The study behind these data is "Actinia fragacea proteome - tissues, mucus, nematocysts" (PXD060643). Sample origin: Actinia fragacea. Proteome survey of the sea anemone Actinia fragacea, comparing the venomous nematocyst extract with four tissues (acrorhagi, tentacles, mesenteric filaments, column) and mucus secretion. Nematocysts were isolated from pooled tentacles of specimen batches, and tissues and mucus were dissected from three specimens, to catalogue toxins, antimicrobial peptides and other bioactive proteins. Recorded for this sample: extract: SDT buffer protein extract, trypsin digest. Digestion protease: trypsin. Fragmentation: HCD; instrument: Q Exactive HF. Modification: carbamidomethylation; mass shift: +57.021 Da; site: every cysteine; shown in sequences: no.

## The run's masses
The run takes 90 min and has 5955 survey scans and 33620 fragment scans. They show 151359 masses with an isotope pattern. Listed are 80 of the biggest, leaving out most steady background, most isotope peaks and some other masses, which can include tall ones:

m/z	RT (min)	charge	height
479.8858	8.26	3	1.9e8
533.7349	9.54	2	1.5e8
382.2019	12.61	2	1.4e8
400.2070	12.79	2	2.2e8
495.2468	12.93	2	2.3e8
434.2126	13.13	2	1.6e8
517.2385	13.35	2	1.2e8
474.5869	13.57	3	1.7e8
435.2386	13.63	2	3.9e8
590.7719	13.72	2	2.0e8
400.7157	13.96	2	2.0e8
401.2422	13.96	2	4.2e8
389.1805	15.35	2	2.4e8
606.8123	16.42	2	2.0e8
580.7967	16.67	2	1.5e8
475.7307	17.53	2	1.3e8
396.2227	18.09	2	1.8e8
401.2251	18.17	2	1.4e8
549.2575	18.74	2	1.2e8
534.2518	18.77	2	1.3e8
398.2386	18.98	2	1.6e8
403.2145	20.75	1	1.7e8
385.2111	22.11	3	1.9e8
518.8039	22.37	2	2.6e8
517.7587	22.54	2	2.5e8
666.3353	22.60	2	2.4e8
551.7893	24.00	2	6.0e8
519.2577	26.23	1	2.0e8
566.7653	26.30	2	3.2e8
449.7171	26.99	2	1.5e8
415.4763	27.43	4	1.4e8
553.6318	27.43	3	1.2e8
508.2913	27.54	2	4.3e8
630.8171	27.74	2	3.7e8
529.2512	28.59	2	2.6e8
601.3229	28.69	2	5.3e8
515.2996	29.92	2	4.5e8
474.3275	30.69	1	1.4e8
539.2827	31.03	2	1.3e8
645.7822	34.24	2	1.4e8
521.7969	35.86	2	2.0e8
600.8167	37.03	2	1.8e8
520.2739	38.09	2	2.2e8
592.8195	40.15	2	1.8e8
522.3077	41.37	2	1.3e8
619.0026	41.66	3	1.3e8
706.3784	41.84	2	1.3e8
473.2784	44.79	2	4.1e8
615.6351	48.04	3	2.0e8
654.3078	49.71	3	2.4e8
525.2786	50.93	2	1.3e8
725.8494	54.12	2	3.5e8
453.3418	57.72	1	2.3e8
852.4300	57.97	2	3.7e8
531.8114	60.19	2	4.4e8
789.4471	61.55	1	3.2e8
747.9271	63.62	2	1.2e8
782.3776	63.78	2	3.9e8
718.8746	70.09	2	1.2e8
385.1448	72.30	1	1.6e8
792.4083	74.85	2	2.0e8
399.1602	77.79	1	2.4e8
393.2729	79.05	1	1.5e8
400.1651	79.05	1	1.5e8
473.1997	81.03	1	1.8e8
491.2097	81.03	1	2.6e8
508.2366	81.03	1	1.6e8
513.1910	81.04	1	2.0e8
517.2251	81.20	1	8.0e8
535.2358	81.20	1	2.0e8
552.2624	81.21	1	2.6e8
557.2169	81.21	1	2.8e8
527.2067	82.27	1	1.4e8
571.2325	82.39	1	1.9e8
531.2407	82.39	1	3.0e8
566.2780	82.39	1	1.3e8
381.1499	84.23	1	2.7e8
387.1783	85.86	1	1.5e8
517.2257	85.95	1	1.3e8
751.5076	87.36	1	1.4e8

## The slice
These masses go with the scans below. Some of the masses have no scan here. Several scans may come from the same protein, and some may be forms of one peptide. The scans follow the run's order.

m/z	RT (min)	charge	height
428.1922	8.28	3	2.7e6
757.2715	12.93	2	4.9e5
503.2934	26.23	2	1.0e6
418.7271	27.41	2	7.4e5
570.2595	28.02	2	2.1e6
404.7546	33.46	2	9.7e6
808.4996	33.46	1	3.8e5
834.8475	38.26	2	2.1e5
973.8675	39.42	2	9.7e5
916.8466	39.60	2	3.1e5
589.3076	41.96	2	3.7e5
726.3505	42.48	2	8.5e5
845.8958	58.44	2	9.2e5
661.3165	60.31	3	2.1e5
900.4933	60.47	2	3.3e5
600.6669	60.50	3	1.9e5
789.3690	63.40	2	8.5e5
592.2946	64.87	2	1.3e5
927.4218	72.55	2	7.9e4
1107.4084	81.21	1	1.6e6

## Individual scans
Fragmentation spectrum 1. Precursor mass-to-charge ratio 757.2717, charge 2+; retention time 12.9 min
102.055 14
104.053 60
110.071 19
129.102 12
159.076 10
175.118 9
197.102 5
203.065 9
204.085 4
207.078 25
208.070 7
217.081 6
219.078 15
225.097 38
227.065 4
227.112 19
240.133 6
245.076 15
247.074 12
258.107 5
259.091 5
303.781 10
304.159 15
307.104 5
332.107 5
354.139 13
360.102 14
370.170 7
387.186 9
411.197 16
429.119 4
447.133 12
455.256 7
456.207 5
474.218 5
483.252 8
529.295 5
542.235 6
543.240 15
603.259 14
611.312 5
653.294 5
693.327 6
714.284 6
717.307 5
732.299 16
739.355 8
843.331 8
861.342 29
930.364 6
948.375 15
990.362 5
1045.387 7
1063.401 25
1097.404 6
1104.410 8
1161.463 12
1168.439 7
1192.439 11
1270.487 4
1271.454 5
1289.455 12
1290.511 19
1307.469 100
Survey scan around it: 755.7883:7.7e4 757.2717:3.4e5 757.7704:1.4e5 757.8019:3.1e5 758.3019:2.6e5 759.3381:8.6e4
Ions assigned: 207.078 is y_2 +MG, 387.186 is b_3 +KEE, 474.218 is b_4 +S, 603.259 is b_5 +E, 732.299 is b_6 +E, 861.342 is b_7 +E, 948.375 is b_8 +S, 1063.401 is b_9 +D, 1192.439 is b_10 +E, 1307.469 is b_11 +D, 240.133 is b_2-H2O, 456.207 is b_4-H2O, 714.284 is b_6-H2O, 843.331 is b_7-H2O, 930.364 is b_8-H2O, 1045.387 is b_9-H2O, 1289.455 is b_11-H2O, 203.065 is internal SD, 217.081 is internal ES, 219.078 is internal DM-CO, 227.065 is internal DE-H2O, 245.076 is internal DE, 247.074 is internal DM, 259.091 is internal EE, 332.107 is internal ESD, 360.102 is internal DED, 447.133 is internal SDED, 102.055 is imm(E), 104.053 is imm(M)
Sequence: KEESEEESDEDMG [0.99]
Source protein: 60S acidic ribosomal protein P0 (LOC116299765, A0A6P8IEL0, Actinia tenebrosa)

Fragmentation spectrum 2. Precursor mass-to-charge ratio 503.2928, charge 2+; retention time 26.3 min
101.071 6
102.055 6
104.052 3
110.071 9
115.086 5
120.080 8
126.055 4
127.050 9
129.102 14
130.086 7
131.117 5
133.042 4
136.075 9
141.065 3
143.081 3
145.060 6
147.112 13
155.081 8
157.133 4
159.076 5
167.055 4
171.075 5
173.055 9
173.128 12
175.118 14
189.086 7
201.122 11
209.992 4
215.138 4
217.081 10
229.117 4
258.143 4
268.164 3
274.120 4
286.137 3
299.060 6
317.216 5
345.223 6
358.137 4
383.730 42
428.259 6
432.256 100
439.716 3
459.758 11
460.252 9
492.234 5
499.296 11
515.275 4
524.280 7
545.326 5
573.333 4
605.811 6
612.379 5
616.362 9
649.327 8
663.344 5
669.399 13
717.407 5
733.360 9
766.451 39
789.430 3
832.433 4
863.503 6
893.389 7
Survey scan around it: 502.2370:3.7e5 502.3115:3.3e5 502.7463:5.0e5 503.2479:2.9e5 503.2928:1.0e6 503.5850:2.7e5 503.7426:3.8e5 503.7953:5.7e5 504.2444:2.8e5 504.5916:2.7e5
Ions assigned: 175.118 is y_1 +R, 428.259 is y_4 +GPV, 499.296 is y_5 +A, 612.379 is y_6 +L, 669.399 is y_7 +G, 766.451 is y_8 +P, 383.730 is y_8^2, 863.503 is y_9 +P, 432.256 is y_9^2, 143.081 is b_2 +AA, 115.086 is a_2, 155.081 is internal PG, 268.164 is internal PGL
Sequence: AAPPGLAGPVR [0.99]
Source protein: Small nuclear ribonucleoprotein-associated protein (LOC116299554, A0A6P8I669, Actinia tenebrosa)

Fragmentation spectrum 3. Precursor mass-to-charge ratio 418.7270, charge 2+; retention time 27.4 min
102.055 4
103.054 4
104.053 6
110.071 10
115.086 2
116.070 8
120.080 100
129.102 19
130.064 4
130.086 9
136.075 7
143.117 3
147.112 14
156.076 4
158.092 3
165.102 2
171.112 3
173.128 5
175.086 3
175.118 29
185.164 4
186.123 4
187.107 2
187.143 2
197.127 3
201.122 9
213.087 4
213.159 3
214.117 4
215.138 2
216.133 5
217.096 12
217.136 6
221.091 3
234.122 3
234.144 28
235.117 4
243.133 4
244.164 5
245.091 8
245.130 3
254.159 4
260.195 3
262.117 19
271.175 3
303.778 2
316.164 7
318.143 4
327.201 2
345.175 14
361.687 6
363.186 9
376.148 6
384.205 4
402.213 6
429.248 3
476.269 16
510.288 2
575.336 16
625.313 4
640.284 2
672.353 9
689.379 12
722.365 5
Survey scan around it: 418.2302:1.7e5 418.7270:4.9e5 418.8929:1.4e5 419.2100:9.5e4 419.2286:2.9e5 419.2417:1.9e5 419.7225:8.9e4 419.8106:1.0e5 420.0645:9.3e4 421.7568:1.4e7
Ions assigned: 147.112 is y_1 +K, 234.144 is y_2 +S, 363.186 is y_3 +E, 476.269 is y_4 +L, 575.336 is y_5 +V, 689.379 is y_6 +N, 262.117 is b_2 +FN, 129.102 is y_1-H2O, 130.086 is y_1-NH3, 216.133 is y_2-H2O, 345.175 is y_3-H2O, 672.353 is y_6-NH3, 245.091 is b_2-NH3, 234.122 is a_2, 185.164 is internal VL-CO, 186.123 is internal NV-CO, 213.159 is internal VL, 214.117 is internal NV, 215.138 is internal LE-CO, 243.133 is internal LE, 327.201 is internal NVL, 102.055 is imm(E), 120.080 is imm(F)
Sequence: FNVLESK [0.99]
Source protein: Calcium-transporting ATPase (LOC116307218, A0A6P8J171, Actinia tenebrosa)

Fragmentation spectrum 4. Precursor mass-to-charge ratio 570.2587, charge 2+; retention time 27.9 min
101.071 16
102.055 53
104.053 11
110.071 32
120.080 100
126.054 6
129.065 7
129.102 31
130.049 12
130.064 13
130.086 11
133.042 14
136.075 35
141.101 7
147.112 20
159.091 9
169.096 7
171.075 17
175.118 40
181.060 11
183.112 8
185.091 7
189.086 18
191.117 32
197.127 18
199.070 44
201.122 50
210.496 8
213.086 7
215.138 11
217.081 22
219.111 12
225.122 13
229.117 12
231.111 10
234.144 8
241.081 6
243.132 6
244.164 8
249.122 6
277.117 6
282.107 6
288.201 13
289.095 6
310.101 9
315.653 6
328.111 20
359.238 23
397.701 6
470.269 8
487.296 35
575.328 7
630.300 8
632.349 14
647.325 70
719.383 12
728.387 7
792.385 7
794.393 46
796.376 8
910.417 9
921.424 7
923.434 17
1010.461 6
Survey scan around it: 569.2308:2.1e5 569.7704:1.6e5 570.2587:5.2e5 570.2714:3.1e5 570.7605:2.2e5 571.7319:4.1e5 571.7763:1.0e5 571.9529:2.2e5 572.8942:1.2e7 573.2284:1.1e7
Ions assigned: 175.118 is y_1 +R, 288.201 is y_2 +I, 359.238 is y_3 +A, 487.296 is y_4 +Q, 647.325 is y_5 +C, 794.393 is y_6 +F, 397.701 is y_6^2, 923.434 is y_7 +E, 1010.461 is y_8 +S, 217.081 is b_2 +ES, 470.269 is y_4-NH3, 630.300 is y_5-NH3, 315.653 is y_5-NH3^2, 199.070 is b_2-H2O, 328.111 is b_3-H2O, 102.055 is a_1, 189.086 is a_2, 249.122 is internal EF-CO, 277.117 is internal EF, 289.095 is internal CQ, 101.071 is imm(Q), 120.080 is imm(F), 133.042 is imm(C(cam))
Sequence: ESEFCQAIR [0.99]
Source protein: Protein lin-7 homolog (LOC116293840, A0A6P8HQ15, Actinia tenebrosa)

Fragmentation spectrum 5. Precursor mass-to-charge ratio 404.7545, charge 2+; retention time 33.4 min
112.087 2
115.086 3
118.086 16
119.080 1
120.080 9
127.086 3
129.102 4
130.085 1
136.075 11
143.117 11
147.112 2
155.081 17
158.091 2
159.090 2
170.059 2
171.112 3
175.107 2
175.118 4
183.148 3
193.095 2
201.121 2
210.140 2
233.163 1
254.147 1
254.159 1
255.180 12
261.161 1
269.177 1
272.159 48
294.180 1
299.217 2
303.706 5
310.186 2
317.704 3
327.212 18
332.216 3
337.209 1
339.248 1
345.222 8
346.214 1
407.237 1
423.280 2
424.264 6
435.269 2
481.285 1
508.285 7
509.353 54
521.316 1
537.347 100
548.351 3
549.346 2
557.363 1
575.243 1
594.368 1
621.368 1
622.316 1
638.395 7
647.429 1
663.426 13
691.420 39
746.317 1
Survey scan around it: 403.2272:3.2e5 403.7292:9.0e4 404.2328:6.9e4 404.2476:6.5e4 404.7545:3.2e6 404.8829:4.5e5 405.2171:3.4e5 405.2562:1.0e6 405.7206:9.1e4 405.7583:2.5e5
Ions assigned: 118.086 is y_1 +V, 175.107 is y_2 +G, 272.159 is y_3 +P, 638.395 is y_6 +RPL, 171.112 is b_2 +GI, 327.212 is b_3 +R, 424.264 is b_4 +P, 537.347 is b_5 +L, 269.177 is b_5^2, 317.704 is b_6^2 +P, 691.420 is b_7 +G, 346.214 is b_7^2, 254.147 is y_3-H2O, 621.368 is y_6-NH3, 310.186 is b_3-NH3, 407.237 is b_4-NH3, 337.209 is b_7-H2O^2, 143.117 is a_2, 299.217 is a_3, 509.353 is a_5, 663.426 is a_7, 127.086 is internal PG-CO, 155.081 is internal PG, 254.159 is internal RP, 112.087 is imm(R-NH3)
Sequence: GIRPLPGV [0.99]
Source protein: 2-iminobutanoate/2-iminopropanoate deaminase-like isoform X1 (LOC116288938, A0A6P8H5L8, Actinia tenebrosa)

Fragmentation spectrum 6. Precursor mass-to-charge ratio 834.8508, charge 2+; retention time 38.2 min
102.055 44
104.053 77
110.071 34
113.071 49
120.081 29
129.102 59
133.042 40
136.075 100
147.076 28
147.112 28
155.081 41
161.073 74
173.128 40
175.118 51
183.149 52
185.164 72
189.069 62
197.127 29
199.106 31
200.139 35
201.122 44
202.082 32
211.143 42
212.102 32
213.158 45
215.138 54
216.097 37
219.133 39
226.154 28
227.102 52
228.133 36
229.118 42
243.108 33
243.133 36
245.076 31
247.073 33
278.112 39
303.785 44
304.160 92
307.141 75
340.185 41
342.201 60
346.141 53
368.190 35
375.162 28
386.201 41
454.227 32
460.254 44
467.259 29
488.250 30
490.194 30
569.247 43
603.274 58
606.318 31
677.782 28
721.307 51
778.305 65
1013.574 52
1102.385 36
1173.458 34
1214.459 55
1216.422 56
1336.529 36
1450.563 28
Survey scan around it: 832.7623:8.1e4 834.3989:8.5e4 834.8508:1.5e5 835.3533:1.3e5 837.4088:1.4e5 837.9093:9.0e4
Ions assigned: 147.112 is y_1 +K, 307.141 is y_2 +C, 1102.385 is y_9, 1216.422 is y_10 +N, 778.305 is y_13^2 +PEI, 211.143 is b_2 +IP, 340.185 is b_3 +E, 129.102 is y_1-H2O, 606.318 is b_6-H2O, 183.149 is a_2, 102.055 is imm(E), 120.081 is imm(F), 133.042 is imm(C(cam))
Sequence: IPEINGCSNDFDCK [0.99]
Source protein: Collagen alpha-4(VI) chain-like isoform X1 (LOC116298306, A0A6P8I1Z3, Actinia tenebrosa)

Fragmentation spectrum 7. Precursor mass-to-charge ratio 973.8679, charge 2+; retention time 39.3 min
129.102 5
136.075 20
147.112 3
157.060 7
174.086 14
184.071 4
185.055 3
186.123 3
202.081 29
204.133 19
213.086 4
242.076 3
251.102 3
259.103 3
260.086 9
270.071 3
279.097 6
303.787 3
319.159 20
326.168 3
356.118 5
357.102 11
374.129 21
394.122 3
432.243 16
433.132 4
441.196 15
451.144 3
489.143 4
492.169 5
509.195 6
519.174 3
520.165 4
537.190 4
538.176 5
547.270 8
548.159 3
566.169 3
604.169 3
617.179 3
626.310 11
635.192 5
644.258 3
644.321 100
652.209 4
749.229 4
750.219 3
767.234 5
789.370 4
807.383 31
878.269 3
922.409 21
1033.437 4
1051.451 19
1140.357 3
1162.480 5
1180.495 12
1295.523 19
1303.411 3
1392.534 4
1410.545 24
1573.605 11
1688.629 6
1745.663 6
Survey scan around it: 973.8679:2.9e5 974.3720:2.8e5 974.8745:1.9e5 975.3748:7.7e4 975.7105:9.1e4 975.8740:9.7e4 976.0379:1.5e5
Ions assigned: 147.112 is y_1 +K, 204.133 is y_2 +G, 319.159 is y_3 +D, 432.243 is y_4 +L, 547.270 is y_5 +D, 644.321 is y_6 +P, 807.383 is y_7 +Y, 922.409 is y_8 +D, 1051.451 is y_9 +E, 1180.495 is y_10 +E, 1295.523 is y_11 +D, 1410.545 is y_12 +D, 1573.605 is y_13 +Y, 1688.629 is y_14 +D, 1745.663 is y_15 +G, 202.081 is b_2 +NS, 259.103 is b_3 +G, 374.129 is b_4 +D, 537.190 is b_5 +Y, 1140.357 is b_10, 1303.411 is b_11 +Y, 129.102 is y_1-H2O, 186.123 is y_2-H2O, 626.310 is y_6-H2O, 789.370 is y_7-H2O, 1033.437 is y_9-H2O, 1162.480 is y_10-H2O, 1392.534 is y_12-H2O, 184.071 is b_2-H2O, 185.055 is b_2-NH3, 242.076 is b_3-NH3, 356.118 is b_4-H2O, 357.102 is b_4-NH3, 520.165 is b_5-NH3, 635.192 is b_6-NH3, 749.229 is b_7-H2O, 750.219 is b_7-NH3, 878.269 is b_8-H2O, 174.086 is a_2, 509.195 is a_5, 213.086 is internal PD, 251.102 is internal DY-CO, 260.086 is internal SGD, 279.097 is internal DY, 326.168 is internal PDL, 394.122 is internal DYD, 441.196 is internal PDLD, 451.144 is internal GDYD, 489.143 is internal DDEE, 136.075 is imm(Y)
Sequence: NSGDYDDEEDYPDLDGK [0.99]
Source protein: Allograft inflammatory factor 1-like isoform X1 (LOC116296482, A0A6P8I5U8, Actinia tenebrosa)

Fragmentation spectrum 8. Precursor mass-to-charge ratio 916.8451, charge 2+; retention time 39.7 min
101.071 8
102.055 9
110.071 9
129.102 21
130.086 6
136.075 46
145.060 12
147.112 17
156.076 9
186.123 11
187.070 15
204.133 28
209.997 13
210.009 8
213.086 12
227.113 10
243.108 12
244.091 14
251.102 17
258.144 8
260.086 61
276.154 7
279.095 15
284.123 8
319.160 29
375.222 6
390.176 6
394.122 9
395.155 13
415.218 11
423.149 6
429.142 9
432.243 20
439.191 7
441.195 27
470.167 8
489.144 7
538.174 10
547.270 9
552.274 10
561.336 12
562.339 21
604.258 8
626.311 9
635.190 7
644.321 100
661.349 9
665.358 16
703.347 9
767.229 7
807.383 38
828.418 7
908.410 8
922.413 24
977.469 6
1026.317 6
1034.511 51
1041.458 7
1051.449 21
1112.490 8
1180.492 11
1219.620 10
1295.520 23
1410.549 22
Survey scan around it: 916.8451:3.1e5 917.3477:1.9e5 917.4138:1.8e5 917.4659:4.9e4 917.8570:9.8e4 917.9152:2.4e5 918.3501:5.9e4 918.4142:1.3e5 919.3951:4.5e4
Compared with scan 7, this peptide measures about 114.05 Da lighter. The peaks in common include scan 7's y_5, y_6, y_7, y_8, y_9, y_10, y_11 and y_12. Shifted by that mass: scan 7's b_3 to 145.060 (b_2 here), b_4 to 260.086 (b_3 here), b_5 to 423.149 (b_4 here), b_10 to 1026.317 (b_9 here).
Ions assigned: 147.112 is y_1 +K, 204.133 is y_2 +G, 319.160 is y_3 +D, 432.243 is y_4 +L, 547.270 is y_5 +D, 644.321 is y_6 +P, 807.383 is y_7 +Y, 922.413 is y_8 +D, 1051.449 is y_9 +E, 1180.492 is y_10 +E, 1295.520 is y_11 +D, 1410.549 is y_12 +D, 145.060 is b_2 +SG, 260.086 is b_3 +D, 423.149 is b_4 +Y, 538.174 is b_5 +D, 1026.317 is b_9, 129.102 is y_1-H2O, 130.086 is y_1-NH3, 186.123 is y_2-H2O, 415.218 is y_4-NH3, 626.311 is y_6-H2O, 635.190 is b_6-H2O, 395.155 is a_4, 213.086 is internal PD, 251.102 is internal DY-CO, 279.095 is internal DY, 394.122 is internal DYD, 441.195 is internal PDLD, 489.144 is internal DDEE, 102.055 is imm(E), 136.075 is imm(Y)
Sequence: SGDYDDEEDYPDLDGK [0.99]
Source protein: Allograft inflammatory factor 1-like isoform X1 (LOC116296482, A0A6P8I5U8, Actinia tenebrosa)

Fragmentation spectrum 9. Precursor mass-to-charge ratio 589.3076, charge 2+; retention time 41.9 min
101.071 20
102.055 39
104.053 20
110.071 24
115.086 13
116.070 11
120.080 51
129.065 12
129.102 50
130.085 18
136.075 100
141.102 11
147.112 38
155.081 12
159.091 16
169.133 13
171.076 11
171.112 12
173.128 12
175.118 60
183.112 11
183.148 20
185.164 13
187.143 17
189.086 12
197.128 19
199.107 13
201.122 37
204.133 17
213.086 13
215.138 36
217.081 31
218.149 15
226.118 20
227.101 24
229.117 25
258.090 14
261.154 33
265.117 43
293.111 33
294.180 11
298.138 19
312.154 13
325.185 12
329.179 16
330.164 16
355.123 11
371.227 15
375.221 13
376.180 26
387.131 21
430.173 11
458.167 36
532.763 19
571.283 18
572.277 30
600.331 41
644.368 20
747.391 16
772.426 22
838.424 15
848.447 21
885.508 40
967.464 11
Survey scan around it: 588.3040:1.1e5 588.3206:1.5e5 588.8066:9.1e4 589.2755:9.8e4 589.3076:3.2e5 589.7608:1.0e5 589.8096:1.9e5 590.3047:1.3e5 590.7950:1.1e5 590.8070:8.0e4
Ions assigned: 147.112 is y_1 +K, 375.221 is y_3 +VE, 600.331 is y_5 +PQ, 848.447 is y_7 +TF, 217.081 is b_2 +TD, 330.164 is b_3 +I, 129.102 is y_1-H2O, 130.085 is y_1-NH3, 312.154 is b_3-H2O, 189.086 is a_2, 101.071 is imm(Q), 102.055 is imm(E), 120.080 is imm(F)
Sequence: TDITFPQVEK [0.99]
Source protein: 60S acidic ribosomal protein P0 (LOC116299765, A0A6P8IEL0, Actinia tenebrosa)

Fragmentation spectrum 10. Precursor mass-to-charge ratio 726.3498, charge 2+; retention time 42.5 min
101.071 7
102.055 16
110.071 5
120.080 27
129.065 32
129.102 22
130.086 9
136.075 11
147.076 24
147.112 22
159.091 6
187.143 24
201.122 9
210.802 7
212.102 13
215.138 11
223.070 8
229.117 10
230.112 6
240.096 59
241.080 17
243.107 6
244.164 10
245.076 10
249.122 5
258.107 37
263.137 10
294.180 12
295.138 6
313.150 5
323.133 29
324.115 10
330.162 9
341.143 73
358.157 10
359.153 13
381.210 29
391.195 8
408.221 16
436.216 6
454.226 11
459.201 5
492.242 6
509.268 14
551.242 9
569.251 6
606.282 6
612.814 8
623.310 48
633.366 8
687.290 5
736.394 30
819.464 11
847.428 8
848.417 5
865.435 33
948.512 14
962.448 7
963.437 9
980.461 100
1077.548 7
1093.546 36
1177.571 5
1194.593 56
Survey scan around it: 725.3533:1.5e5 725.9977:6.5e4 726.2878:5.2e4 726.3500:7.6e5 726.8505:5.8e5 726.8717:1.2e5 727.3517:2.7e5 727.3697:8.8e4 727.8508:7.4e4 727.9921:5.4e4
Ions assigned: 147.112 is y_1 +K, 294.180 is y_2 +F, 381.210 is y_3 +S, 509.268 is y_4 +Q, 623.310 is y_5 +N, 736.394 is y_6 +I, 865.435 is y_7 +E, 980.461 is y_8 +D, 1093.546 is y_9 +L, 1194.593 is y_10 +T, 258.107 is b_2 +EQ, 359.153 is b_3 +T, 129.102 is y_1-H2O, 130.086 is y_1-NH3, 492.242 is y_4-NH3, 606.282 is y_5-NH3, 847.428 is y_7-H2O, 848.417 is y_7-NH3, 962.448 is y_8-H2O, 963.437 is y_8-NH3, 1177.571 is y_10-NH3, 240.096 is b_2-H2O, 241.080 is b_2-NH3, 341.143 is b_3-H2O, 454.226 is b_4-H2O, 569.251 is b_5-H2O, 102.055 is a_1, 230.112 is a_2, 187.143 is internal TL-CO, 201.122 is internal LD-CO, 215.138 is internal TL, 229.117 is internal LD, 243.107 is internal NQ, 245.076 is internal DE, 330.162 is internal TLD, 358.157 is internal LDE, 101.071 is imm(Q), 120.080 is imm(F)
Sequence: EQTLDEINQSFK [0.99]
Source protein: Allograft inflammatory factor 1-like isoform X1 (LOC116296482, A0A6P8I5U8, Actinia tenebrosa)

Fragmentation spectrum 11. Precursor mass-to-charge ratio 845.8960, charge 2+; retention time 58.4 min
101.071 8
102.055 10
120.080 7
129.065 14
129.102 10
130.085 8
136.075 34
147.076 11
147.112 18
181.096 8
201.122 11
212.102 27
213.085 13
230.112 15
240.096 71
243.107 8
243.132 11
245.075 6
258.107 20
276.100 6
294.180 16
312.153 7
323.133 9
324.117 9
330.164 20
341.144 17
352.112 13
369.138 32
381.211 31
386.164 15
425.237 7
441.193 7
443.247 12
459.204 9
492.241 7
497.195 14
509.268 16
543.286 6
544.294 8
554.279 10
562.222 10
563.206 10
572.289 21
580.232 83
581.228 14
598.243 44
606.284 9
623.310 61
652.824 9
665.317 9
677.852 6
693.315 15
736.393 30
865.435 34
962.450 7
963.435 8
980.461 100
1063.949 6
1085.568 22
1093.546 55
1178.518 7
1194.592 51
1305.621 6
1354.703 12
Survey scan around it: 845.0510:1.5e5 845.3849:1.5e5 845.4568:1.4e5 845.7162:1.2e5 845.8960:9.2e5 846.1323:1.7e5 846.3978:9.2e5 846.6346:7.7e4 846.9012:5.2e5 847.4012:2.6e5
Against scan 10, the neutral mass is about 239.09 Da heavier. Shared peaks include scan 10's y_3, y_4, y_5, y_6, y_7, y_8, y_9 and y_10. Moved by the same mass: scan 10's b_2 to 497.195 (b_4 here), b_3 to 598.243 (b_5 here).
Ions assigned: 147.112 is y_1 +K, 294.180 is y_2 +F, 381.211 is y_3 +S, 509.268 is y_4 +Q, 623.310 is y_5 +N, 736.393 is y_6 +I, 865.435 is y_7 +E, 980.461 is y_8 +D, 1093.546 is y_9 +L, 1194.592 is y_10 +T, 240.096 is b_2 +[Gln->pyro-Glu]-QQ, 369.138 is b_3 +E, 497.195 is b_4 +Q, 598.243 is b_5 +T, 129.102 is y_1-H2O, 130.085 is y_1-NH3, 492.241 is y_4-NH3, 606.284 is y_5-NH3, 962.450 is y_8-H2O, 963.435 is y_8-NH3, 1305.621 is y_11-NH3, 652.824 is y_11-H2O^2, 352.112 is b_3-NH3, 580.232 is b_5-H2O, 693.315 is b_6-H2O, 212.102 is a_2, 341.144 is a_3, 230.112 is internal QT, 243.107 is internal NQ, 243.132 is internal EI, 245.075 is internal DE, 258.107 is internal QE, 312.153 is internal TLD-H2O, 330.164 is internal TLD, 386.164 is internal QEQ, 459.204 is internal TLDE, 101.071 is imm(Q), 102.055 is imm(E), 120.080 is imm(F)
Sequence: [Gln->pyro-Glu]-QQEQTLDEINQSFK [0.99]
Source protein: Allograft inflammatory factor 1-like isoform X1 (LOC116296482, A0A6P8I5U8, Actinia tenebrosa)

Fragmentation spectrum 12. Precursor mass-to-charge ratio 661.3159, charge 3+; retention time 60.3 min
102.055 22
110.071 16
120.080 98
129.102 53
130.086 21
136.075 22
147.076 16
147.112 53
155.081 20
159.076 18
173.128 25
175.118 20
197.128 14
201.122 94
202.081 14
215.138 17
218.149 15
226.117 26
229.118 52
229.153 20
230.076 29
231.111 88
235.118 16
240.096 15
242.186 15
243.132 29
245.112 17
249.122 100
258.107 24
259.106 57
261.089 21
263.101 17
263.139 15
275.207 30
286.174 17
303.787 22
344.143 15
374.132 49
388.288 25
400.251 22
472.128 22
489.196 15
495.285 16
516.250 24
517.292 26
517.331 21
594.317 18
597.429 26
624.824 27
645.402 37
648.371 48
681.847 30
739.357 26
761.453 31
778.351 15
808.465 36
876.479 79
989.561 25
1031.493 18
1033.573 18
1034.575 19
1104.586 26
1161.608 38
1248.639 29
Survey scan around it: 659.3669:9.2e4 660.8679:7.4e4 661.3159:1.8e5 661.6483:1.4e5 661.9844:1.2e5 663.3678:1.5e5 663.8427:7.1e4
Ions assigned: 147.112 is y_1 +K, 275.207 is y_2 +K, 388.288 is y_3 +L, 517.331 is y_4 +E, 648.371 is y_5 +M, 761.453 is y_6 +I, 876.479 is y_7 +D, 989.561 is y_8 +I, 495.285 is y_8^2, 1104.586 is y_9 +D, 1161.608 is y_10 +G, 1248.639 is y_11 +S, 624.824 is y_11^2, 681.847 is y_12^2 +N, 739.357 is y_13^2 +D, 129.102 is y_1-H2O, 130.086 is y_1-NH3, 259.106 is b_2-H2O, 374.132 is b_3-H2O, 102.055 is a_1, 249.122 is a_2, 201.122 is internal DL-CO, 202.081 is internal NS, 215.138 is internal EL-CO, 229.118 is internal DL, 230.076 is internal DN, 242.186 is internal LK, 243.132 is internal EL, 261.089 is internal ME, 263.101 is internal FD, 344.143 is internal DLD, 489.196 is internal DIME, 120.080 is imm(F)
Sequence: EFDLDNSGDIDIMELKK [0.99]
Source protein: Allograft inflammatory factor 1-like isoform X1 (LOC116296482, A0A6P8I5U8, Actinia tenebrosa)

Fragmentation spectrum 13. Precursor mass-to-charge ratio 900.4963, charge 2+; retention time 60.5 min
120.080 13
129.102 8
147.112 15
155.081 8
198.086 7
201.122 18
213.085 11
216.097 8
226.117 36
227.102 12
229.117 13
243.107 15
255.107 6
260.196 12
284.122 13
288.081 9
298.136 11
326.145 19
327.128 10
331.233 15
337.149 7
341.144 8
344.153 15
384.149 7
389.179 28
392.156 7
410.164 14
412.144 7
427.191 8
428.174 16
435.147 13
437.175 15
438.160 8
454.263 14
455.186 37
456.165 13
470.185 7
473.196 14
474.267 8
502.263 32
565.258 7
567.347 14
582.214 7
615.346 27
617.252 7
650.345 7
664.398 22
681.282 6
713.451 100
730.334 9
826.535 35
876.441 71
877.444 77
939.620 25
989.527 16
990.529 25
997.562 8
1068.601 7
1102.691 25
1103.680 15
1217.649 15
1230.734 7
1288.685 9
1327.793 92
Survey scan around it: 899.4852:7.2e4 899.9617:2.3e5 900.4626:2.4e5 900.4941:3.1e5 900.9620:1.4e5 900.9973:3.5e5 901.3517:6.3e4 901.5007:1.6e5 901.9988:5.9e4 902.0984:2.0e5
Ions assigned: 147.112 is y_1 +K, 260.196 is y_2 +I, 331.233 is y_3 +A, 713.451 is y_7, 826.535 is y_8 +I, 939.620 is y_9 +I, 1102.691 is y_10 +Y, 1230.734 is y_11 +Q, 1327.793 is y_12 +P, 664.398 is y_12^2, 243.107 is b_3 +AGN, 344.153 is b_4 +T, 473.196 is b_5 +E, 129.102 is y_1-H2O, 326.145 is b_4-H2O, 327.128 is b_4-NH3, 455.186 is b_5-H2O, 456.165 is b_5-NH3, 681.282 is b_7-NH3, 198.086 is internal NT-H2O, 216.097 is internal NT, 226.117 is internal PQ, 227.102 is internal EP, 389.179 is internal PQY, 454.263 is internal PTAIA, 502.263 is internal PQYI, 567.347 is internal PTAIAI, 615.346 is internal PQYII
Sequence: AGNTEPQYIIPTAIAIK [0.99]
Source protein: Actin-related protein 3 (LOC116306201, A0A6P8J1Y2, Actinia tenebrosa)

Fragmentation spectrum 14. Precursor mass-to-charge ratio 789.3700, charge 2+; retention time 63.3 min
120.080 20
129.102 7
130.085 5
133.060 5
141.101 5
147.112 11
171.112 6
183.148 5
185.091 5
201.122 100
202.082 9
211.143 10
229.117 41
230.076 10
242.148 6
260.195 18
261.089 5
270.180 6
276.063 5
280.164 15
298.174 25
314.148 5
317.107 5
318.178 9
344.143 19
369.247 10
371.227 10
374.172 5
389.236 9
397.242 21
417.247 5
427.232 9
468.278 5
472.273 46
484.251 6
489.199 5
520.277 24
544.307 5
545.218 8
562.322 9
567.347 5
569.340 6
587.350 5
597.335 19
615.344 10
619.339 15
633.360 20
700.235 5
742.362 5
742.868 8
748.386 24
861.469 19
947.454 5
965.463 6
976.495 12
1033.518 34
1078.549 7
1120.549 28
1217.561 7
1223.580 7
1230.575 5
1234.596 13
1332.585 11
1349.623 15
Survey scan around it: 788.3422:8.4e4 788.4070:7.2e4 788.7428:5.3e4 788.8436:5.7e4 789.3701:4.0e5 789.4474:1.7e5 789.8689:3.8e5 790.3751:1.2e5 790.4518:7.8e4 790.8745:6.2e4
Ions assigned: 147.112 is y_1 +K, 260.195 is y_2 +L, 389.236 is y_3 +E, 520.277 is y_4 +M, 633.360 is y_5 +I, 748.386 is y_6 +D, 861.469 is y_7 +I, 976.495 is y_8 +D, 1033.518 is y_9 +G, 1120.549 is y_10 +S, 1234.596 is y_11 +N, 1349.623 is y_12 +D, 229.117 is b_2 +DL, 344.143 is b_3 +D, 545.218 is b_5 +NS, 129.102 is y_1-H2O, 130.085 is y_1-NH3, 371.227 is y_3-H2O, 615.344 is y_5-H2O, 1217.561 is y_11-NH3, 1332.585 is y_12-NH3, 700.235 is b_7-NH3, 201.122 is a_2, 202.082 is internal NS, 230.076 is internal DN, 261.089 is internal ME, 317.107 is internal DNS, 374.172 is internal IME, 489.199 is internal DIME
Sequence: DLDNSGDIDIMELK [0.99]
Source protein: Allograft inflammatory factor 1-like isoform X1 (LOC116296482, A0A6P8I5U8, Actinia tenebrosa)

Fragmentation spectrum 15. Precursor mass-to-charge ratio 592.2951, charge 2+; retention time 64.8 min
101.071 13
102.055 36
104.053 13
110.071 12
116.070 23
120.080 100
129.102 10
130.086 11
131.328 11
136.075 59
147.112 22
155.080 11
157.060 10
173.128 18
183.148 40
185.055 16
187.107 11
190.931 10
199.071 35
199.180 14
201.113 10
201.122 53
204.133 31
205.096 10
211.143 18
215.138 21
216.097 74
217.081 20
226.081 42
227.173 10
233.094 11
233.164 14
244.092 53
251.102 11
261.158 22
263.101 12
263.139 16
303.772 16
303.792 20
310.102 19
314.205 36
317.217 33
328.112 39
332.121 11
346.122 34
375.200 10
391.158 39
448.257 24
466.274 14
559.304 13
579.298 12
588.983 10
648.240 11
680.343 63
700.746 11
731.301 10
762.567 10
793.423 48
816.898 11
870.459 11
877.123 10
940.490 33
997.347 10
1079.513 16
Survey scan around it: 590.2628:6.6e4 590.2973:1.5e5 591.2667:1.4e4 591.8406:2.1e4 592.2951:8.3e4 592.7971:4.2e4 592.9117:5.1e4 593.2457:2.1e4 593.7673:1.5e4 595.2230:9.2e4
Ions assigned: 147.112 is y_1 +K, 204.133 is y_2 +G, 317.217 is y_3 +L, 448.257 is y_4 +M, 579.298 is y_5 +M, 680.343 is y_6 +T, 793.423 is y_7 +L, 940.490 is y_8 +F, 244.092 is b_2 +NE, 391.158 is b_3 +F, 129.102 is y_1-H2O, 130.086 is y_1-NH3, 187.107 is y_2-NH3, 226.081 is b_2-H2O, 216.097 is a_2, 215.138 is internal LT, 233.094 is internal TM, 233.164 is internal FL-CO, 261.158 is internal FL, 102.055 is imm(E), 104.053 is imm(M), 120.080 is imm(F)
Sequence: NEFLTMMLGK [0.99]
Source protein: Allograft inflammatory factor 1-like isoform X1 (LOC116296482, A0A6P8I5U8, Actinia tenebrosa)

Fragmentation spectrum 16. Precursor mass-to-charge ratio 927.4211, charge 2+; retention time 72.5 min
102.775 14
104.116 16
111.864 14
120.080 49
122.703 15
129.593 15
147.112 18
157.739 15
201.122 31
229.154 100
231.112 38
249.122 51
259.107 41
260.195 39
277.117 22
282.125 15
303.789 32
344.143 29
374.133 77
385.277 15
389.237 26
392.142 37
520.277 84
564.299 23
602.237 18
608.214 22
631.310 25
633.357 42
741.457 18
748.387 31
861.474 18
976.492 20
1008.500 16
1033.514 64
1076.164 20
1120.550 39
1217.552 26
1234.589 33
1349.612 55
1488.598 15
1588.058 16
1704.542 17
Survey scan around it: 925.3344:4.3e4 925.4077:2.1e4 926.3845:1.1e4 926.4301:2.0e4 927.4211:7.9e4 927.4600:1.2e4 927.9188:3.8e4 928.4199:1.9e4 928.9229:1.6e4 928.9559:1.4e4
Compared with scan 12, this peptide measures about 128.10 Da lighter. Shared peaks include that scan's y_1. Moved by the same mass: that scan's y_3 to 260.195 (y_2 here), y_4 to 389.237 (y_3 here), y_5 to 520.277 (y_4 here), y_6 to 633.357 (y_5 here), y_7 to 748.387 (y_6 here).
Ions assigned: 147.112 is y_1 +K, 260.195 is y_2 +L, 389.237 is y_3 +E, 520.277 is y_4 +M, 633.357 is y_5 +I, 748.387 is y_6 +D, 861.474 is y_7 +I, 976.492 is y_8 +D, 1033.514 is y_9 +G, 1120.550 is y_10 +S, 1234.589 is y_11 +N, 1349.612 is y_12 +D, 277.117 is b_2 +EF, 392.142 is b_3 +D, 1217.552 is y_11-NH3, 259.107 is b_2-H2O, 374.133 is b_3-H2O, 602.237 is b_5-H2O, 249.122 is a_2, 344.143 is internal DLD, 120.080 is imm(F)
Sequence: EFDLDNSGDIDIMELK [0.99]
Source protein: Allograft inflammatory factor 1-like isoform X1 (LOC116296482, A0A6P8I5U8, Actinia tenebrosa)

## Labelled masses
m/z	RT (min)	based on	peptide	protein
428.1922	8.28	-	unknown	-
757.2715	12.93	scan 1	KEESEEESDEDMG	60S acidic ribosomal protein P0 (A0A6P8IEL0)
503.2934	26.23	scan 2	AAPPGLAGPVR	Small nuclear ribonucleoprotein-associated protein (A0A6P8I669)
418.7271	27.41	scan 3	FNVLESK	Calcium-transporting ATPase (A0A6P8J171)
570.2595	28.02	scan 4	ESEFCQAIR	Protein lin-7 homolog (A0A6P8HQ15)
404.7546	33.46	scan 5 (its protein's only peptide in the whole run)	GIRPLPGV	2-iminobutanoate/2-iminopropanoate deaminase-like isoform X1 (A0A6P8H5L8) (rests on one peptide)
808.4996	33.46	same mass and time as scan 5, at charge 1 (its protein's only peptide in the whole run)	GIRPLPGV	2-iminobutanoate/2-iminopropanoate deaminase-like isoform X1 (A0A6P8H5L8) (rests on one peptide)
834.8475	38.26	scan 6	IPEINGCSNDFDCK	Collagen alpha-4(VI) chain-like isoform X1 (A0A6P8I1Z3)
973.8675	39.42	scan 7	NSGDYDDEEDYPDLDGK	Allograft inflammatory factor 1-like isoform X1 (A0A6P8I5U8)
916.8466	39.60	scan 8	SGDYDDEEDYPDLDGK	Allograft inflammatory factor 1-like isoform X1 (A0A6P8I5U8)
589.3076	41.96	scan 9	TDITFPQVEK	60S acidic ribosomal protein P0 (A0A6P8IEL0)
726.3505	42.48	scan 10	EQTLDEINQSFK	Allograft inflammatory factor 1-like isoform X1 (A0A6P8I5U8)
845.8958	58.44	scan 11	[Gln->pyro-Glu]-QQEQTLDEINQSFK	Allograft inflammatory factor 1-like isoform X1 (A0A6P8I5U8)
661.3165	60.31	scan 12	EFDLDNSGDIDIMELKK	Allograft inflammatory factor 1-like isoform X1 (A0A6P8I5U8)
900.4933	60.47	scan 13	AGNTEPQYIIPTAIAIK	Actin-related protein 3 (A0A6P8J1Y2)
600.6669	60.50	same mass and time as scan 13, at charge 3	AGNTEPQYIIPTAIAIK	Actin-related protein 3 (A0A6P8J1Y2)
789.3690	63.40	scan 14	DLDNSGDIDIMELK	Allograft inflammatory factor 1-like isoform X1 (A0A6P8I5U8)
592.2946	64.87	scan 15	NEFLTMMLGK	Allograft inflammatory factor 1-like isoform X1 (A0A6P8I5U8)
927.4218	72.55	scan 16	EFDLDNSGDIDIMELK	Allograft inflammatory factor 1-like isoform X1 (A0A6P8I5U8)
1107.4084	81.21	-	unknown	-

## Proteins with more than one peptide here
- Scans 1 and 9: 2 peptides of 60S acidic ribosomal protein P0 (LOC116299765, A0A6P8IEL0, Actinia tenebrosa). These scans cover residues 255-264 and 300-312 of its 317 residues.
- Scans 7, 8, 10, 11, 12, 14, 15 and 16: 8 peptides of Allograft inflammatory factor 1-like isoform X1 (LOC116296482, A0A6P8I5U8, Actinia tenebrosa). These scans cover residues 18-48, 58-74 and 117-126 of its 160 residues.